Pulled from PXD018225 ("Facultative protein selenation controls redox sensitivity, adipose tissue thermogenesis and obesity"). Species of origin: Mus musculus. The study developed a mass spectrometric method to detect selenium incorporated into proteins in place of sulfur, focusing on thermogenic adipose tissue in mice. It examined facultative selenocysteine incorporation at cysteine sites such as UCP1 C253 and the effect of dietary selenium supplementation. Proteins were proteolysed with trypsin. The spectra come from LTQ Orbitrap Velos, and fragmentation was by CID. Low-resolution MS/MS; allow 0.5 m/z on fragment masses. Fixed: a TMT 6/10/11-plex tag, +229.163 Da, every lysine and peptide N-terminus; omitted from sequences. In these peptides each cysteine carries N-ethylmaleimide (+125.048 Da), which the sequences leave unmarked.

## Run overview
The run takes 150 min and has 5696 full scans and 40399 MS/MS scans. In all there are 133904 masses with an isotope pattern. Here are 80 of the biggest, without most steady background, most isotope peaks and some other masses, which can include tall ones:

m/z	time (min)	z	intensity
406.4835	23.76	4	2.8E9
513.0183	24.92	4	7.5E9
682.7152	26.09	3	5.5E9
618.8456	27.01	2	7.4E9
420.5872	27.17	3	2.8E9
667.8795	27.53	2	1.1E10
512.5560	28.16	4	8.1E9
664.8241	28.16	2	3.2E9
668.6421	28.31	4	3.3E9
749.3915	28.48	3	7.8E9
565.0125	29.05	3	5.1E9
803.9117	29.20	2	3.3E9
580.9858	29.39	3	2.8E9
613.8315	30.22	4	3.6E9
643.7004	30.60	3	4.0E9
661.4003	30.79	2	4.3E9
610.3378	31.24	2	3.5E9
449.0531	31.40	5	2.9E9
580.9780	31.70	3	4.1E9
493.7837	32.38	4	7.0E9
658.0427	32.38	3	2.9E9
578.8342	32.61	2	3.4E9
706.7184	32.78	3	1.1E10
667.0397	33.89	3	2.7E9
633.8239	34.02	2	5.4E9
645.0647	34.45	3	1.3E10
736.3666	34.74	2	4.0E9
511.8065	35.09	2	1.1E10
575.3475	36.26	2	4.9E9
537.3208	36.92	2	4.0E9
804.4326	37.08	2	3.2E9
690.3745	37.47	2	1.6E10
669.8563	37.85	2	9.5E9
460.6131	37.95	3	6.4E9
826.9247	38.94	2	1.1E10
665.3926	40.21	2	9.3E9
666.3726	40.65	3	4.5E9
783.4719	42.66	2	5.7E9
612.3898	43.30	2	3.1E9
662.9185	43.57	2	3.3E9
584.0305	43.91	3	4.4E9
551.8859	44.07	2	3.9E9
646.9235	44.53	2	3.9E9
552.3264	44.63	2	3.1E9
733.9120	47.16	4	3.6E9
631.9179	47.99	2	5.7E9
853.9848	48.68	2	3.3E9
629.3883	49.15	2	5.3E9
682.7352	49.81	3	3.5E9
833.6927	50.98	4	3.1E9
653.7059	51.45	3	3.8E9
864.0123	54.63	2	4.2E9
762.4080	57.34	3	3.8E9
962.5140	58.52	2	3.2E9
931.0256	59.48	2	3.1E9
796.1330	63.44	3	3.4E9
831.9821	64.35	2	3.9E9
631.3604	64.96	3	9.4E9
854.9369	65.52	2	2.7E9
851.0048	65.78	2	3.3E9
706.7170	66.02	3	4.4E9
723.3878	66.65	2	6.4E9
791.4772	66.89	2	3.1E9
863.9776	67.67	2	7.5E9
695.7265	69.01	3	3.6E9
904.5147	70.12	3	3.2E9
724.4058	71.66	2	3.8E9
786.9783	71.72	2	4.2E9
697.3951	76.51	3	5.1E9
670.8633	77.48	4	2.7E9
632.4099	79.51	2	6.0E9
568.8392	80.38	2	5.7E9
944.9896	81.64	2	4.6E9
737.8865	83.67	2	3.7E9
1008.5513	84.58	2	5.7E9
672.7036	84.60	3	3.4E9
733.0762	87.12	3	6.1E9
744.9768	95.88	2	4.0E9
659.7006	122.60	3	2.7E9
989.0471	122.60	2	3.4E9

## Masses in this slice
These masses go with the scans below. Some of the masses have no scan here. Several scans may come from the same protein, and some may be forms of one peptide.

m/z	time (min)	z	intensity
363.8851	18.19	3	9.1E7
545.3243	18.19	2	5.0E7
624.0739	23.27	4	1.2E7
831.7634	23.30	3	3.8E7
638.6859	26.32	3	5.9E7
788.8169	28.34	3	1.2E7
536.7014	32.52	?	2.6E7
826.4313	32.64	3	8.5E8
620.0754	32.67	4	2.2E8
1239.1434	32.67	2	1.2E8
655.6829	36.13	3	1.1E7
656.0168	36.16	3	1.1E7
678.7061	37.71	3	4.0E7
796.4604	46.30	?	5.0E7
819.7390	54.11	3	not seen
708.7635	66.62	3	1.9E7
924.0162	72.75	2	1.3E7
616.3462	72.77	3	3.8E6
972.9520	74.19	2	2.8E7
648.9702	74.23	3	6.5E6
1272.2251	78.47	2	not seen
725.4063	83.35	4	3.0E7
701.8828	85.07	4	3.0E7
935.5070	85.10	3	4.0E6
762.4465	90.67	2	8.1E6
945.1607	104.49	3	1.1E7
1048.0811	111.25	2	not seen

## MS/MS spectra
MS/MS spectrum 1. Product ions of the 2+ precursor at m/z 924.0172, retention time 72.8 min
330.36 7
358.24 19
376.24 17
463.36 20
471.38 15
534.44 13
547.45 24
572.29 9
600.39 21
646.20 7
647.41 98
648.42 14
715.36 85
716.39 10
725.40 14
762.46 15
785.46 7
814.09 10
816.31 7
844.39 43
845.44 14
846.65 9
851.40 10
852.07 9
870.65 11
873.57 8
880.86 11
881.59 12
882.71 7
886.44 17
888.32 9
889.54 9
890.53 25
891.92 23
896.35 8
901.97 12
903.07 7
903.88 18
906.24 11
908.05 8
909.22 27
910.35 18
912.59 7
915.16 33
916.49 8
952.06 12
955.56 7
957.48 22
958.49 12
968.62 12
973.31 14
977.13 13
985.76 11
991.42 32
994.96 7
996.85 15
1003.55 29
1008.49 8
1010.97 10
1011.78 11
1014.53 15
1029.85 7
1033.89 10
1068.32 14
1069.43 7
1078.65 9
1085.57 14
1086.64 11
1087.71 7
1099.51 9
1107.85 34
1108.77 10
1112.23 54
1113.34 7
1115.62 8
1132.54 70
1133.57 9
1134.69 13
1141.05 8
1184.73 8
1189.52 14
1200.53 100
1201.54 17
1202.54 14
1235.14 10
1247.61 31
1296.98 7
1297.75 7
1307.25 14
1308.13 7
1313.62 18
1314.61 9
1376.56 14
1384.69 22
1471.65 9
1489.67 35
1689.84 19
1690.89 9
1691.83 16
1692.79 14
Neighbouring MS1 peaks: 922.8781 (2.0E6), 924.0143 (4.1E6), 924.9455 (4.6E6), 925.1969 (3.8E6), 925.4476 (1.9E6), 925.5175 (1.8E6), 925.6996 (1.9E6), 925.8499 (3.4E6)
Sequences that fit:
1) QLEDELQDLASK, probability 99%
Source protein: Serine/threonine-protein kinase MRCK beta (Cdc42bpb, Q7TT50)
Labelled peaks: b8 at 1200.53, y4 at 647.41, b4 at 715.36, y8 at 1132.54, b5 at 844.39, y11 at 1489.67, parent-18^2 at 915.16, y9 at 1247.61, y7 at 1003.55, y6 at 890.53, b10 at 1384.69, b6 at 957.48, b3 at 600.39, y2 at 463.36, b1 at 358.24, b9 at 1313.62, b8 M+1 at 1201.54, y1 at 376.24, y5 at 762.46, b2 at 471.38, b7 at 1085.57, y10 at 1376.56, y4 M+1 at 648.42, b5 M+1 at 845.44, y3 at 534.44, b6 M+1 at 958.49, b7 M+1 at 1086.64, b4 M+1 at 716.39, a3 at 572.29, y8 M+1 at 1133.57, b11 at 1471.65, b9 M+1 at 1314.61, y8-17 at 1115.62, a5 at 816.31, a1 at 330.36

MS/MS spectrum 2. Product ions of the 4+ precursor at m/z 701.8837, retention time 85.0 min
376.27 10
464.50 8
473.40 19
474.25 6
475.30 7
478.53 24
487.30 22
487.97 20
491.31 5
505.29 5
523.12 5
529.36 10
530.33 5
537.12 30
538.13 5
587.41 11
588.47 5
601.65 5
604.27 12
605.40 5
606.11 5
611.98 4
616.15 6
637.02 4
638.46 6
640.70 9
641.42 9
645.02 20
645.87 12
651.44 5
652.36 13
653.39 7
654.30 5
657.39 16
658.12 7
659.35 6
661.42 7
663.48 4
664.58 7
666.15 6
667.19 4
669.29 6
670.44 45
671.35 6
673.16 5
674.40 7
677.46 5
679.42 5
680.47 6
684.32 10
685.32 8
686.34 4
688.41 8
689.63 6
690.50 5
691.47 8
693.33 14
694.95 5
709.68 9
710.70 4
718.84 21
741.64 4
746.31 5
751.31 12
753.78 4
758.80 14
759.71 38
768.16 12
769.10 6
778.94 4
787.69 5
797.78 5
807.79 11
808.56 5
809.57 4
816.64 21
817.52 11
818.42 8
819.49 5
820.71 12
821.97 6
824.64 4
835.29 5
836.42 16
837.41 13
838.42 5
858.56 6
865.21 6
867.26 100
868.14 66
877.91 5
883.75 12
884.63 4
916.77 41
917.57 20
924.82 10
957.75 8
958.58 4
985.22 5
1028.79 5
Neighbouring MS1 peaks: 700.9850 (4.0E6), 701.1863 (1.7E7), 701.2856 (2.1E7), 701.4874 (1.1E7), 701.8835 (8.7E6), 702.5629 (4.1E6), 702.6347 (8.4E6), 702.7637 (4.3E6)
Sequences that fit:
1) FQFPSHVTDVSEEAKDLIQR, probability 99%
Source protein: Serine/threonine-protein kinase MRCK beta (Cdc42bpb, Q7TT50)
Labelled peaks: y13^2 or b13^2 at 867.26, y14^2 at 916.77, b7^2 or y7^2 at 537.12, b2-18 or b6^2 at 487.30, y12^2 at 816.64, b9^2 at 645.02, y10^3 at 473.40, b5 at 836.42, y11^2 at 758.80, b3 at 652.36, b8^2 at 587.41, y4 at 529.36, y10^2 at 709.68, b3 M+1 at 653.39, b2 at 505.29

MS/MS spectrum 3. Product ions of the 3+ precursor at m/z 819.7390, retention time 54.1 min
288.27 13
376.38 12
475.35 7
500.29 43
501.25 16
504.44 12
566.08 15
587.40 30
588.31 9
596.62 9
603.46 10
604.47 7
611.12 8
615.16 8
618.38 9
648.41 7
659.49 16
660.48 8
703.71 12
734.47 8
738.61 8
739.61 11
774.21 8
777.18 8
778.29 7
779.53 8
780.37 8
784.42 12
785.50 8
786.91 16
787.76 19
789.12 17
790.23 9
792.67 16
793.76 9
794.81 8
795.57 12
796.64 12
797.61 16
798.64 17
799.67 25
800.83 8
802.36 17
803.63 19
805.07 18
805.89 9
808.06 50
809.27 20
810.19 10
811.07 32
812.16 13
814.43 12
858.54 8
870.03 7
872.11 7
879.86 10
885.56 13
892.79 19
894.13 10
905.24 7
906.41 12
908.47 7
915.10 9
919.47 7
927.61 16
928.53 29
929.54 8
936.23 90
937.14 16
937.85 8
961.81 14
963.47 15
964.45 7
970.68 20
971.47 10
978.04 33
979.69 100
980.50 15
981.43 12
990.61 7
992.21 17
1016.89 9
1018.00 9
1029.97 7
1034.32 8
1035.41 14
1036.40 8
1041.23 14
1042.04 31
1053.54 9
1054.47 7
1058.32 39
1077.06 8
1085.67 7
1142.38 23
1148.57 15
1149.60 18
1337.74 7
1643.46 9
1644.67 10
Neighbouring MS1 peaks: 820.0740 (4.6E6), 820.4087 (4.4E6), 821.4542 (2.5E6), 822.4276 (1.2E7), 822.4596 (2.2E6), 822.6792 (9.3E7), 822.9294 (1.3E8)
Sequences that fit:
1) SASAISSDSISTSADNFSPDLR, probability 90%
Source protein: Phosphatidylinositol-3,5-bisphosphate 3-phosphatase MTMR2 (Mtmr2, Q9Z2D1)
Labelled peaks: b18^2 at 979.69, b17^2 at 936.23, y4 at 500.29, y5 at 587.40, b21^2 at 1142.38, b18-18^2 at 970.68, y19^2 at 992.21, y4 M+1 at 501.25, b5 at 659.49, b10 at 1148.57, y8 at 963.47, b9 or y20^2 at 1035.41, y2 at 288.27, y5 M+1 at 588.31, b11^2 at 618.38, b5 M+1 at 660.48, y6 at 734.47, y9 at 1034.32, b20^2 at 1085.67, y8 M+1 at 964.45, b3 at 475.35

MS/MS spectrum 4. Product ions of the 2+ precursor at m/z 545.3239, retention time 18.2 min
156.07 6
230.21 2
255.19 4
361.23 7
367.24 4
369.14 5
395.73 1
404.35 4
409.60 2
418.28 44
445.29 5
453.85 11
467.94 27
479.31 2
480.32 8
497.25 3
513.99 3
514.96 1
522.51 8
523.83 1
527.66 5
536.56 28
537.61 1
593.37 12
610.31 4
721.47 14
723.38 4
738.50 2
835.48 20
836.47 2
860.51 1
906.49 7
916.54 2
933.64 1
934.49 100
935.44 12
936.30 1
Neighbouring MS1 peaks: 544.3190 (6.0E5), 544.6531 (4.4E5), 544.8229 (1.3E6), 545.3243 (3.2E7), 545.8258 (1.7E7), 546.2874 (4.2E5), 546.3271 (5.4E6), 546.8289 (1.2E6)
Sequences that fit:
1) HLLQNVH, probability 99%
Source protein: ERO1-like protein alpha (Ero1a, Q8R180)
Labelled peaks: b6 at 934.49, b5^2 at 418.28, parent-18^2 at 536.56, b6^2 at 467.94, b5 at 835.48, b4 at 721.47, b6 M+1 at 935.44, b3 at 593.37, b2 at 480.32, b4^2 at 361.23, a6 at 906.49, y1 at 156.07, y3 at 369.14, y6 at 723.38, y2 at 255.19, b1 at 367.24, y5 at 610.31, y4 at 497.25, b6-18 at 916.54, y4-18 at 479.31, b5 M+1 at 836.47

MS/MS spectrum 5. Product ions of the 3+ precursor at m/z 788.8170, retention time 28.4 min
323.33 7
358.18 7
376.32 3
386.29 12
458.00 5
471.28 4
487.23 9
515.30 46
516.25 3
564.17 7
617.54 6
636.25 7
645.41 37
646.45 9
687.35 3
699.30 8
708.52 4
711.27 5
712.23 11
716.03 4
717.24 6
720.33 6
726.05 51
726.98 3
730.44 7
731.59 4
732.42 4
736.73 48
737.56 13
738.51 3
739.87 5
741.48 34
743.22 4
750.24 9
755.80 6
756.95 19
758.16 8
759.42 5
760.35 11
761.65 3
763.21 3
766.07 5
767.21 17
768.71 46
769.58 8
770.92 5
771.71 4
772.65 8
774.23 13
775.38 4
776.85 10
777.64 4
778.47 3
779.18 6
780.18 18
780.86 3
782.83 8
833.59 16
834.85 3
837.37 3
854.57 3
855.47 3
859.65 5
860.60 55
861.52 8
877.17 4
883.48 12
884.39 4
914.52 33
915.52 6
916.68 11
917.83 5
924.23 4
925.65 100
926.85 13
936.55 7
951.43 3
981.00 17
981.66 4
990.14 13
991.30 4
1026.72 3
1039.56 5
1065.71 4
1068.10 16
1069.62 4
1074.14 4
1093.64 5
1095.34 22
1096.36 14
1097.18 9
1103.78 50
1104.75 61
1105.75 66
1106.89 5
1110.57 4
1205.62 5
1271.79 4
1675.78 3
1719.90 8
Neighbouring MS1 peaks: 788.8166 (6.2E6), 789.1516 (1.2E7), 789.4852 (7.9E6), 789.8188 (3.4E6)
Sequences that fit:
1) GVEPSPSPIKPGDIKR, probability 99%
Source protein: Ubiquitin recognition factor in ER-associated degradation protein 1 (Ufd1, P70362)
Labelled peaks: y13^2 at 925.65, b13^2 at 860.60, b10^2 at 726.05, b3 at 515.30, y3 at 645.41, y9^2 at 741.48, y6 at 914.52, y14-18^2 at 981.00, y11^2 at 833.59, y14^2 at 990.14, b11^2 at 774.23, b2 at 386.29, b7 at 883.48, y4 at 760.35, y13-18^2 at 916.68, y3 M+1 at 646.45, a3 at 487.23, parent-18^3 at 782.83, b5 at 699.30, b13 at 1719.90, y3^2 at 323.33, a2 at 358.18, y6 M+1 at 915.52, y15^2 at 1039.56, b9 at 1093.64, y7 at 1271.79, y12^2 at 877.17, b7 M+1 at 884.39, a7 at 855.47, b3 M+1 at 516.25

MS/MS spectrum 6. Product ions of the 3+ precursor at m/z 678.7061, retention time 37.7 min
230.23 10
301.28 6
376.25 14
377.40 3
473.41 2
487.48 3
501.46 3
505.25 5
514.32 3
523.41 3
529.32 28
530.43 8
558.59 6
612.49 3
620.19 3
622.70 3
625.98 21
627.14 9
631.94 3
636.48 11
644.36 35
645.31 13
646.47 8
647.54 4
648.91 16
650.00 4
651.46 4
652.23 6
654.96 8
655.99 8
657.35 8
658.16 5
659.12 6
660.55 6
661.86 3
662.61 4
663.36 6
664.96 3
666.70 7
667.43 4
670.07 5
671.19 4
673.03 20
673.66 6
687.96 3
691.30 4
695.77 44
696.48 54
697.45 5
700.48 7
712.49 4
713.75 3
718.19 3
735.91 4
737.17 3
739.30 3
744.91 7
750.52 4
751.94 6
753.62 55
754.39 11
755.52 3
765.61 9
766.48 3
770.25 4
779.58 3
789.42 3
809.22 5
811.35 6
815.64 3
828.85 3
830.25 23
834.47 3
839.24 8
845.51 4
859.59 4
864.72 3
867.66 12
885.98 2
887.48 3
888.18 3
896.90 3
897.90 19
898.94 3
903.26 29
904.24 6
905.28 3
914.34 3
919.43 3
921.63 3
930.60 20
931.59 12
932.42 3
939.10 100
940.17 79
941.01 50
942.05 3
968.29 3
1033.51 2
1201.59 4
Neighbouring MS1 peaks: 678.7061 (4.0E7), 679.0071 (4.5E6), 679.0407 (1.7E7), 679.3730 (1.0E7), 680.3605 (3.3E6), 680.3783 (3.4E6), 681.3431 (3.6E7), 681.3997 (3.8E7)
Sequences that fit:
1) ALDDKNCWEK, probability 99%
Source protein: Coatomer subunit alpha (Copa, Q8CIE6)
Labelled peaks: y7^2 at 753.62, y6^2 at 695.77, b4 at 644.36, b3 at 529.32, b9^2 at 830.25, y1 at 376.25, b4 M+1 at 645.31, y9^2 at 867.66, b8^2 at 765.61, b3 M+1 at 530.43, b1 at 301.28, y2 at 505.25, y3 at 691.30, y1 M+1 at 377.40, y4 at 919.43, y5 at 1033.51

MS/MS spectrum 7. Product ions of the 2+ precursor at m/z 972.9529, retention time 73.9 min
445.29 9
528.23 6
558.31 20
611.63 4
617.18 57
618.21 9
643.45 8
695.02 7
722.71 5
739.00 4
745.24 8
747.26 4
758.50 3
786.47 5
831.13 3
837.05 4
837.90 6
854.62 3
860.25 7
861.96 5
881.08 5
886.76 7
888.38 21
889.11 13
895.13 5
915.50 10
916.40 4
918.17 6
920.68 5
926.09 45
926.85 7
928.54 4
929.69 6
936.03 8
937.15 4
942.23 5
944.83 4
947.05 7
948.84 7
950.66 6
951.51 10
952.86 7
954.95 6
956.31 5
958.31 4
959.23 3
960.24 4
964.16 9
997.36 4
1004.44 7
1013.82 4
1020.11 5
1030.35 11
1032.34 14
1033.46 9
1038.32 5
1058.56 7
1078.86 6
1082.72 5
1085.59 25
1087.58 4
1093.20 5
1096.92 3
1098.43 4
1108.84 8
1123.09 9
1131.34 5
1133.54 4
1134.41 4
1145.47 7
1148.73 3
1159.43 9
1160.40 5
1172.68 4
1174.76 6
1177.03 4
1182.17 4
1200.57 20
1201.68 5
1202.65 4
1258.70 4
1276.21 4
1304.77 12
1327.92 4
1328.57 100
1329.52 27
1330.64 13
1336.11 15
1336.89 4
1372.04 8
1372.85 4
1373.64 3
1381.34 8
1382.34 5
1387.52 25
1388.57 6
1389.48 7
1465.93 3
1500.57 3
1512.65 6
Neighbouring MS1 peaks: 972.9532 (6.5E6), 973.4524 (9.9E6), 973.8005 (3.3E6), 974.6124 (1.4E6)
Sequences that fit:
1) SQLPMEGLDQPSCDA, probability 99%
Source protein: Serine/threonine-protein kinase MRCK beta (Cdc42bpb, Q7TT50)
Labelled peaks: b10 at 1328.57, y5 at 617.18, b10 M+1 at 1329.52, b8 at 1085.59, y12 at 1387.52, b3 at 558.31, b9 at 1200.57, y9 at 1030.35, b6 at 915.50, y10 at 1159.43, y5 M+1 at 618.21, parent-18^2 at 964.16, b2 at 445.29, y6 at 745.24, y7 at 860.25, y12 M+1 at 1388.57, b12 at 1512.65, y8-17 at 956.31, b5 at 786.47, b9 M+1 at 1201.68, y10 M+1 at 1160.40, b6 M+1 at 916.40, a5 at 758.50, y13 at 1500.57

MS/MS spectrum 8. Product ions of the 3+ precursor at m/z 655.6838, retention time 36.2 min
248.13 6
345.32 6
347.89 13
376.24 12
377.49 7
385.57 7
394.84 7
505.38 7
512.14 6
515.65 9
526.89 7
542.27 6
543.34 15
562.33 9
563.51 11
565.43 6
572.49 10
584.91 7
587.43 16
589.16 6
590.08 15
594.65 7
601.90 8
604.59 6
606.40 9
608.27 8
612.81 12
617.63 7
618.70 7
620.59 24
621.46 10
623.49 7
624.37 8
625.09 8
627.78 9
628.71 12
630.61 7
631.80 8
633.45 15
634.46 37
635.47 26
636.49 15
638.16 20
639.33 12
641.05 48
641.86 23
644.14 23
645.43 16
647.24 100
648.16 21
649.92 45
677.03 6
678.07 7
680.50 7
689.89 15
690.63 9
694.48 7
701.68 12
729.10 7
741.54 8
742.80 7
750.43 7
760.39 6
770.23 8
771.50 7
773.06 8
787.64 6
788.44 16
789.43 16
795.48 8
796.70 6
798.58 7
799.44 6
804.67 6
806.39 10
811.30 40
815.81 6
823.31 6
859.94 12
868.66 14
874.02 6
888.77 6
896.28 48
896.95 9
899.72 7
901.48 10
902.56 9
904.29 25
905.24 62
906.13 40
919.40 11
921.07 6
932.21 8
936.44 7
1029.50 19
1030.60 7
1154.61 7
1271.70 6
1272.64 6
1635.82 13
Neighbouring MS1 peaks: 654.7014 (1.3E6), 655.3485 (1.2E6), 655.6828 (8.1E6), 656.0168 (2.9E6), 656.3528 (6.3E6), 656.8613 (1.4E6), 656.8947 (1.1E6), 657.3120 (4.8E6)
Sequences that fit:
1) DLENSLQIEAYERR, probability 99%
Source protein: Serine/threonine-protein kinase MRCK beta (Cdc42bpb, Q7TT50)
Labelled peaks: b13^2 at 896.28, parent-18^3 at 649.92, y13^2 at 811.30, b7 at 1029.50, b3 at 587.43, b5 at 788.44, y11^2 at 689.89, y5^2 at 347.89, y6-17 at 806.39, b6 at 901.48, y4-17 at 606.40, b7^2 at 515.65, y7 at 936.44, b7 M+1 at 1030.60, y4 at 623.49, y5 at 694.48, y6 at 823.31, b9 at 1271.70, b1 at 345.32, b9 M+1 at 1272.64

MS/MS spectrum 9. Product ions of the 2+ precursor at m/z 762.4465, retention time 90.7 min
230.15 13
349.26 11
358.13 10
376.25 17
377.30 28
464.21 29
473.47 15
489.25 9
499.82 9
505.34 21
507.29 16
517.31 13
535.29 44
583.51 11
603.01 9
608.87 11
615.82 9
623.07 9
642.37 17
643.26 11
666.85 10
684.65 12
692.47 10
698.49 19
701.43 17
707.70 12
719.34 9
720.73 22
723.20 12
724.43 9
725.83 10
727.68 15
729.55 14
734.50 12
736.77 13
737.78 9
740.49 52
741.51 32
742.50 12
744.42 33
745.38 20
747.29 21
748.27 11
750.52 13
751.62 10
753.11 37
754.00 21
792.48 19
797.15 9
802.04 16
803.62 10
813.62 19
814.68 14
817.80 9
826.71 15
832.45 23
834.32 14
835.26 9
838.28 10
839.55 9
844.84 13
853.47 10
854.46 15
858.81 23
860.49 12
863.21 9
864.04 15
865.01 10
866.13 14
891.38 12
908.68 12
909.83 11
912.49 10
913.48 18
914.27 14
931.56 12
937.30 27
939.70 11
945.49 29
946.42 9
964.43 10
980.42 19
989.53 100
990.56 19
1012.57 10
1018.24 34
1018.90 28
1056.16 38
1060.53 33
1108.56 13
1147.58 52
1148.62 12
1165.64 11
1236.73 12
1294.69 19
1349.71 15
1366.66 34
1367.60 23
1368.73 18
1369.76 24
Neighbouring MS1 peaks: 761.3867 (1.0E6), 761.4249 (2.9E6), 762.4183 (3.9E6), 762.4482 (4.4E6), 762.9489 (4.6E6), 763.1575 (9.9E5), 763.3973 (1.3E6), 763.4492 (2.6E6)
Sequences that fit:
1) FSAPSLLYGALR, probability 99%
Source protein: E1A-binding protein p400 (Ep400, Q8CHI8)
Labelled peaks: y9 at 989.53, y11 at 1147.58, b3 at 535.29, parent-18^2 at 753.11, y10 at 1060.53, b7 at 945.49, b2 at 464.21, b1 at 377.30, b6 at 832.45, y9 M+1 at 990.56, b5-18 at 701.43, a3 at 507.29, b11 at 1349.71, b8 at 1108.56, b3-18 at 517.31, b10 at 1236.73, y11 M+1 at 1148.62, b9 at 1165.64, a1 at 349.26, y6 at 692.47, b5 at 719.34, b7 M+1 at 946.42

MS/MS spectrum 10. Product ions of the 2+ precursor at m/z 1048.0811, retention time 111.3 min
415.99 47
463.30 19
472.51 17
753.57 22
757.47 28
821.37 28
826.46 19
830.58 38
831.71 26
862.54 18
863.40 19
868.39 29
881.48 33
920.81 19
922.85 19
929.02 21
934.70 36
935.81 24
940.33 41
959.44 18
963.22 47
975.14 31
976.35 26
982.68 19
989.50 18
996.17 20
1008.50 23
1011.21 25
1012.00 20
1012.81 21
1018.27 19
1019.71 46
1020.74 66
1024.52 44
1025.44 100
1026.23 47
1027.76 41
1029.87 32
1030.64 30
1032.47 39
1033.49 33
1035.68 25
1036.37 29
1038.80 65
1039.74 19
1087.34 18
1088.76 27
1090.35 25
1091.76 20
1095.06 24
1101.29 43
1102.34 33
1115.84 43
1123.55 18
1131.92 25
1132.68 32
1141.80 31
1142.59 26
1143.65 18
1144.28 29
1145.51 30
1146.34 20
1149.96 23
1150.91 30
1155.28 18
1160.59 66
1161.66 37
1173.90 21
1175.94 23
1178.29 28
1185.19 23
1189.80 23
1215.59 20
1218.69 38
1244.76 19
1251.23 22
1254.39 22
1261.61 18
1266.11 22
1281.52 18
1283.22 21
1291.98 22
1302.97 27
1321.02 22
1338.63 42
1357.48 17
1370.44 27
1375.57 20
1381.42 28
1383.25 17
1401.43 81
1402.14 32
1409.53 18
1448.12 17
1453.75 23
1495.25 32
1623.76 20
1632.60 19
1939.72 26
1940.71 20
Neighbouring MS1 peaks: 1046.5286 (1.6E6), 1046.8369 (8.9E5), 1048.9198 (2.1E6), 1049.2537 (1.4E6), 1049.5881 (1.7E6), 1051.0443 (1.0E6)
Sequences that fit:
1) IEGLDSNVWVEFTK, probability 90%
Source protein: Kynurenine--oxoglutarate transaminase 3 (Kyat3, Q71RI9)
Labelled peaks: y9 at 1338.63, b5 at 757.47, y10 at 1453.75, y4 at 753.57, y12 at 1623.76, b6-18 at 826.46, b2 at 472.51

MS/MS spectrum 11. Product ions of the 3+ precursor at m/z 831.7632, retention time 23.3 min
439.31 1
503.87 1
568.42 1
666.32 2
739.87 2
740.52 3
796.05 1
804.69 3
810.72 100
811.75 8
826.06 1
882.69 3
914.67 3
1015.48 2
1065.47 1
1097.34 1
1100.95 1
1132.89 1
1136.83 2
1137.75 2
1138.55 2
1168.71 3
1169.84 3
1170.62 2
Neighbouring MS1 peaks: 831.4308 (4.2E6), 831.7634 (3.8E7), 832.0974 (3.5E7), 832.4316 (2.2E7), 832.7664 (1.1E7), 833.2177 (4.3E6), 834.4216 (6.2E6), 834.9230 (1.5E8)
Sequences that fit:
1) AYSDM(+15.99)SDLTEEESGKK, probability 90%
Source protein: Regulator of microtubule dynamics protein 3 (Rmdn3, Q3UJU9)
Labelled peaks: y12^2 at 914.67, b4 at 666.32, y9^2 at 739.87

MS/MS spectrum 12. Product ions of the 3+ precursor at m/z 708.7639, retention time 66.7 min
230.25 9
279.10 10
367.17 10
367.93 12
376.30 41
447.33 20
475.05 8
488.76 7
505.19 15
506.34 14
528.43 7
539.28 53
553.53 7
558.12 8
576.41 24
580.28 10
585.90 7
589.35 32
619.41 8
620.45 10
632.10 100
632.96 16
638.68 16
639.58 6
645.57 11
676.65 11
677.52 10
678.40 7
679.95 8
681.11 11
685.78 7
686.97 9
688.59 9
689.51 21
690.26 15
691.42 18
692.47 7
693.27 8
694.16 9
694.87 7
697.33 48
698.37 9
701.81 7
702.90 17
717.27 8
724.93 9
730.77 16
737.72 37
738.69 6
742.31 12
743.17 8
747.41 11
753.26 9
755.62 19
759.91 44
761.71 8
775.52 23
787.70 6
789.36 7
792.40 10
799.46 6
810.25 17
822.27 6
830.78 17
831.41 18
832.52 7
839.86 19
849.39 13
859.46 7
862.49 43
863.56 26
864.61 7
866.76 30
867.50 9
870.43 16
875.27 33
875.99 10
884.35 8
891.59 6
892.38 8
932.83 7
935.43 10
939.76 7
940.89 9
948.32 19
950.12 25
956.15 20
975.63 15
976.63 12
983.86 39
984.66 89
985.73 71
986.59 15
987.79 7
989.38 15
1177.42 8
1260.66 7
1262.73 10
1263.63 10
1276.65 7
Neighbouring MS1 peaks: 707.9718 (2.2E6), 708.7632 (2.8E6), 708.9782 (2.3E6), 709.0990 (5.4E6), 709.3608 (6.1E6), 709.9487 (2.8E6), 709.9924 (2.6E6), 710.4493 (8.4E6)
Sequences that fit:
1) YLLQDTWLEKK, probability 99%
Source protein: ERO1-like protein alpha (Ero1a, Q8R180)
Labelled peaks: y6^2 or b8^2 at 632.10, y3 or b5 at 862.49, y1 at 376.30, b10^2 at 875.27, y10^2 at 866.76, y7^2 at 689.51, y9^2 at 810.25, parent-18^3 at 702.90, y4 at 975.63, b4 at 747.41, b8 or y6 at 1262.73, b3 at 619.41

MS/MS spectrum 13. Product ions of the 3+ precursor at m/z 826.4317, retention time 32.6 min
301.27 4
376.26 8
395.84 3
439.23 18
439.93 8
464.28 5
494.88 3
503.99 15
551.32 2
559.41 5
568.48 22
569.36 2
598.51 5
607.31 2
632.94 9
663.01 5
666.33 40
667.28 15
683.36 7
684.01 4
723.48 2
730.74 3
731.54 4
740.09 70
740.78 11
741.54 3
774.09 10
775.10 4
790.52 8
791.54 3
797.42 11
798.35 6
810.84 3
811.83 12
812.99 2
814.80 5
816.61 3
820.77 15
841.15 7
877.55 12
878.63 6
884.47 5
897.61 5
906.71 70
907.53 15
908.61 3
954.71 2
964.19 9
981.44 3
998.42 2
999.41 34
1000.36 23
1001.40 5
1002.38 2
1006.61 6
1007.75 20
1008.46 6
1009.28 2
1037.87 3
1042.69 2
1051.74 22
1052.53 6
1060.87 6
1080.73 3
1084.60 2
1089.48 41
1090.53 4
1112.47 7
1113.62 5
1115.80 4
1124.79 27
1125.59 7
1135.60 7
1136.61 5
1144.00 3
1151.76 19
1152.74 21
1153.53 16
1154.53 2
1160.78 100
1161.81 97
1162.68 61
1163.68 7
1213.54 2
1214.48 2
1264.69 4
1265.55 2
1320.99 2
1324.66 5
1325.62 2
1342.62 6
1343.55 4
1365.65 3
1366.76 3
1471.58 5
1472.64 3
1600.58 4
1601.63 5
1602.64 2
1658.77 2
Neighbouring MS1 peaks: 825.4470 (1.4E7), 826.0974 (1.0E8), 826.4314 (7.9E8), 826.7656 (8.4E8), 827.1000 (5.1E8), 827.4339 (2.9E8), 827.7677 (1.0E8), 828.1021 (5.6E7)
Against scan 11, the neutral mass is about 15.99 Da lighter. Shared peaks include that scan's b4 and y9^2. Shifted by that mass, divided by the ion's charge: scan 11's y12^2 to 906.71.
Sequences that fit:
1) AYSDMSDLTEEESGKK, probability 99%
Source protein: Regulator of microtubule dynamics protein 3 (Rmdn3, Q3UJU9)
Labelled peaks: y9^2 at 740.09, y12^2 at 906.71, y15^2 at 1089.48, b4 at 666.33, b7 at 999.41, b7 M+1 at 1000.36, b15^2 at 1051.74, y6^2 at 568.48, y14^2 at 1007.75, y4^2 at 439.23, b4 M+1 at 667.28, parent-18^3 at 820.77, y5^2 at 503.99, y4 at 877.55, b5 or y10^2 at 797.42, y13^2 at 964.19, y7^2 at 632.94, y3 at 790.52, y1 at 376.26, y8^2 at 683.36, y11^2 at 841.15, b8 at 1112.47, y6 at 1135.60, y4 M+1 at 878.63, y5 at 1006.61, b10 at 1342.62, b8 M+1 at 1113.62, b2 at 464.28, b11 at 1471.58, y6 M+1 at 1136.61, b6 at 884.47, b10 M+1 at 1343.55, b1 at 301.27, b12 at 1600.58, y7 at 1264.69, b11 M+1 at 1472.64, b7-18 at 981.44, y8 at 1365.65, y8 M+1 at 1366.76, y3 M+1 at 791.54, y7 M+1 at 1265.55, b3 at 551.32, b9 at 1213.54, b9^2 at 607.31

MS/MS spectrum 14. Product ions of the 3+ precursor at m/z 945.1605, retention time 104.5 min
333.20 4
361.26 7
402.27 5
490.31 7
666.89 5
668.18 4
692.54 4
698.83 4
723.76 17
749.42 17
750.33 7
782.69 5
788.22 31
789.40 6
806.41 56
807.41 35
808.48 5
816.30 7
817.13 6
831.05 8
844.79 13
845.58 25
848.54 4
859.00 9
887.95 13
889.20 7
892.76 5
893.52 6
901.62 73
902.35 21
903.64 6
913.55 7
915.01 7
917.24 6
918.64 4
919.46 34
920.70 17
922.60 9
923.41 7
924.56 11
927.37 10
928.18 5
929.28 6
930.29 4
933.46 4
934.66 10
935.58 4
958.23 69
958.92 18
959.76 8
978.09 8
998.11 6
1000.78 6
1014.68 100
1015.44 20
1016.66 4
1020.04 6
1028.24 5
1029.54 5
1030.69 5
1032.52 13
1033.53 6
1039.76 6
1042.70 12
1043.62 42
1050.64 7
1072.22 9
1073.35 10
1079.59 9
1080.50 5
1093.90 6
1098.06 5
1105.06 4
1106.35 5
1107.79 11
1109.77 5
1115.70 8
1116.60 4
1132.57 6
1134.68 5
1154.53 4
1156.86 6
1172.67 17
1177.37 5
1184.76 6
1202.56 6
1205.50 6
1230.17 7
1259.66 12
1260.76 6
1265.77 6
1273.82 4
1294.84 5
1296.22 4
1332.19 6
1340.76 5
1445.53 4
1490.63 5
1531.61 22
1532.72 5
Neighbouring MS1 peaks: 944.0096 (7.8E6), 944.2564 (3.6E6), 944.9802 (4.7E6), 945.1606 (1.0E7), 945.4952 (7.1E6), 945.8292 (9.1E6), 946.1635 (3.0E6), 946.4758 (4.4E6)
Sequences that fit:
1) RDENVCNFLEGGLLIGGSDNK, probability 99%
Source protein: AP-3 complex subunit sigma-1 (Ap3s1, Q9DCR2)
Labelled peaks: b15^2 at 1014.68, b13^2 at 901.62, b14^2 at 958.23, y6 at 806.41, y6 M+1 at 807.41, y7 at 919.46, b10^2 at 788.22, y7-17 at 902.35, b19^2 at 1172.67, b9^2 at 723.76, y5 at 749.42, b12^2 at 844.79, y8 at 1032.52, y11 at 1259.66, y2 at 490.31, y5 M+1 at 750.33, y8 M+1 at 1033.53, y11 M+1 at 1260.76, y10 at 1202.56

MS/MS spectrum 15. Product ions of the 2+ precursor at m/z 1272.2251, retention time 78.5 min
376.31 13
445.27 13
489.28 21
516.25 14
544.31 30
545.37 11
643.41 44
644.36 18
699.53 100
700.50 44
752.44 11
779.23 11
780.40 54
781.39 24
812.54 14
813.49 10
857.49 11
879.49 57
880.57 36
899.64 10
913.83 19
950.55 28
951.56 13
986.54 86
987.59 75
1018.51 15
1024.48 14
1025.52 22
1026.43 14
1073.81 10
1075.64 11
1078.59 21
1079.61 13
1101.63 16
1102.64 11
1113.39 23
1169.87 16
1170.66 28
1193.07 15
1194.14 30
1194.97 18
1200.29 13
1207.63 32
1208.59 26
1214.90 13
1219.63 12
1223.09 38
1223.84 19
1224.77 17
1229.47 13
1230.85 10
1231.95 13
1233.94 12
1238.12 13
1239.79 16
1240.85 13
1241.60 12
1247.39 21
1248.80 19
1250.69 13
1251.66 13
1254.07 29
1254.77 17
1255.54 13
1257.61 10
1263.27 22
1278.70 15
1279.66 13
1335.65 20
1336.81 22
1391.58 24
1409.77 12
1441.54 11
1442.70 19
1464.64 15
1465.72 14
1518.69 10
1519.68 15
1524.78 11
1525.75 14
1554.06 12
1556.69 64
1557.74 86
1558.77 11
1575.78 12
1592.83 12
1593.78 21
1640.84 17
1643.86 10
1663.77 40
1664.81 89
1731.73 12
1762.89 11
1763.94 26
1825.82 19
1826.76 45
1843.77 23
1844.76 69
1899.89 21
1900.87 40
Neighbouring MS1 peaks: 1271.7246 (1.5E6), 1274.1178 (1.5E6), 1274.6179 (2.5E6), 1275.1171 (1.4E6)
Sequences that fit:
1) SQVVHVAQEAYDSSLPLIK picked at isotope +1, probability 99%
Source protein: Serine/threonine-protein kinase MRCK beta (Cdc42bpb, Q7TT50)
Labelled peaks: y4 at 699.53, y7 at 986.54, b12 at 1556.69, b6 at 879.49, b5 at 780.40, b4 at 643.41, y4 M+1 at 700.50, y13 at 1663.77, b6 M+1 at 880.57, b9 at 1207.63, b3 at 544.31, b7 at 950.55, b9 M+1 at 1208.59, b5 M+1 at 781.39, b15 at 1843.77, y2 at 489.28, b8 at 1078.59, y15 at 1899.89, y10 at 1335.65, b15-18 at 1825.82, b4 M+1 at 644.36, y8 at 1101.63, y11 at 1464.64, b10 at 1278.70, y11 M+1 at 1465.72, y5 at 812.54, a3 at 516.25, b7 M+1 at 951.56, a10 at 1250.69, b10 M+1 at 1279.66, b2 at 445.27, y1 at 376.31, b8 M+1 at 1079.61, y12-17 at 1575.78, y12 at 1592.83, y8 M+1 at 1102.64, y14 at 1762.89, b3 M+1 at 545.37, a5 at 752.44, b13 at 1643.86, y6 at 899.64

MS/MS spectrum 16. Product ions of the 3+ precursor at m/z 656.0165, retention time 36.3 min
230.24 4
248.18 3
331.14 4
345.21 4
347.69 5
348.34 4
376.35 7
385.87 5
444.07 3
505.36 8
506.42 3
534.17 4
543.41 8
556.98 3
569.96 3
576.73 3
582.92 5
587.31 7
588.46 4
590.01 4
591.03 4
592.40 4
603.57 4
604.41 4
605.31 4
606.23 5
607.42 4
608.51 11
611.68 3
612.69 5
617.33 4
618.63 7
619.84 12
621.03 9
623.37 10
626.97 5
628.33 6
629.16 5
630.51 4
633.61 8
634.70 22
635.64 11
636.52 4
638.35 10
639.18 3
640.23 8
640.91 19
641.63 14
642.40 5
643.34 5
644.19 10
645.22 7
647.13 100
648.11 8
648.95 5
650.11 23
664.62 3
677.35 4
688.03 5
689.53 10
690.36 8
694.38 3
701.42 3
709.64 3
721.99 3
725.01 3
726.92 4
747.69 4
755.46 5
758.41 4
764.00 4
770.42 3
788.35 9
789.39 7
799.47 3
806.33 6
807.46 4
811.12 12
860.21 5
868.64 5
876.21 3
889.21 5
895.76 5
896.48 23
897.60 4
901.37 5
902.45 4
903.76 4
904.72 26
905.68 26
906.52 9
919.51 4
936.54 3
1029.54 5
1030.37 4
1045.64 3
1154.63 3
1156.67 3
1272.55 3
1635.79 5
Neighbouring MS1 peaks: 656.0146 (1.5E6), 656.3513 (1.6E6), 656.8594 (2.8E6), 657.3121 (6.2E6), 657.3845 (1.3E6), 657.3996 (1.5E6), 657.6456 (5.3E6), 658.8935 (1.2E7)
Sequences that fit:
1) DLENSLQIEAYERR picked at isotope +1, probability 85%
Source protein: Serine/threonine-protein kinase MRCK beta (Cdc42bpb, Q7TT50)
Labelled peaks: parent-18^3 at 650.11, y13^2 at 811.12, y4 at 623.37, b5 at 788.35, b3 at 587.31, b7 at 1029.54, b6 at 901.37, y5-17 at 677.35, b1 at 345.21, y2 at 331.14, b7 M+1 at 1030.37, b6 M+1 at 902.45, y5 at 694.38, b5-18 at 770.42, b4 at 701.42, y7 at 936.54

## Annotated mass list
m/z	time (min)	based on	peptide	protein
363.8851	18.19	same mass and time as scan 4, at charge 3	HLLQNVH	Ero1a
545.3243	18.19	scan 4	HLLQNVH	Ero1a
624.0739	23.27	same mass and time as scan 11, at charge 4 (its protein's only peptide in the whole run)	AYSDM(+15.99)SDLTEEESGKK	Rmdn3 (rests on one peptide)
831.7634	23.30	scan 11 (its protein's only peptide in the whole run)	AYSDM(+15.99)SDLTEEESGKK	Rmdn3 (rests on one peptide)
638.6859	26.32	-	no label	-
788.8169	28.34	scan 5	GVEPSPSPIKPGDIKR	Ufd1
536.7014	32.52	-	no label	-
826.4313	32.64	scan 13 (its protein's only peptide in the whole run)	AYSDMSDLTEEESGKK	Rmdn3 (rests on one peptide)
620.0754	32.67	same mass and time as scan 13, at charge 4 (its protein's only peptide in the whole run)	AYSDMSDLTEEESGKK	Rmdn3 (rests on one peptide)
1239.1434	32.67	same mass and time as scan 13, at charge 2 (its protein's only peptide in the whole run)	AYSDMSDLTEEESGKK	Rmdn3 (rests on one peptide)
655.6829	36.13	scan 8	DLENSLQIEAYERR	Cdc42bpb
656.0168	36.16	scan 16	DLENSLQIEAYERR picked at isotope +1	Cdc42bpb
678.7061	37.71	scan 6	ALDDKNCWEK	Copa
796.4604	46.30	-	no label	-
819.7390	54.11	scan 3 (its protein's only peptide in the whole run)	SASAISSDSISTSADNFSPDLR	Mtmr2 (rests on one peptide)
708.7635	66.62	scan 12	YLLQDTWLEKK	Ero1a
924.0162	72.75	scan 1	QLEDELQDLASK	Cdc42bpb
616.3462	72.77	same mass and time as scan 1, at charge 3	QLEDELQDLASK	Cdc42bpb
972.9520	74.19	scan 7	SQLPMEGLDQPSCDA	Cdc42bpb
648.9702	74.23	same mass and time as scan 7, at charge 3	SQLPMEGLDQPSCDA	Cdc42bpb
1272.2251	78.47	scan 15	SQVVHVAQEAYDSSLPLIK picked at isotope +1	Cdc42bpb
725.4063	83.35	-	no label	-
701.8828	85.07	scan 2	FQFPSHVTDVSEEAKDLIQR	Cdc42bpb
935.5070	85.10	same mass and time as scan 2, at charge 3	FQFPSHVTDVSEEAKDLIQR	Cdc42bpb
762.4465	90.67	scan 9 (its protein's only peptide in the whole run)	FSAPSLLYGALR	Ep400 (rests on one peptide)
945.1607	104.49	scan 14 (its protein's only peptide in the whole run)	RDENVCNFLEGGLLIGGSDNK	Ap3s1 (rests on one peptide)
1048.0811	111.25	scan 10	IEGLDSNVWVEFTK	Kyat3

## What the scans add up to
- Scans 1, 2, 7, 8, 15 and 16: 5 peptides of Serine/threonine-protein kinase MRCK beta (Cdc42bpb, Q7TT50). These scans cover residues 300-319, 433-446, 796-807, 1224-1242 and 1699-1713 of its 1713 residues.
- Scans 4 and 12: 2 peptides of ERO1-like protein alpha (Ero1a, Q8R180). These scans cover residues 262-272 and 458-464 of its 464 residues.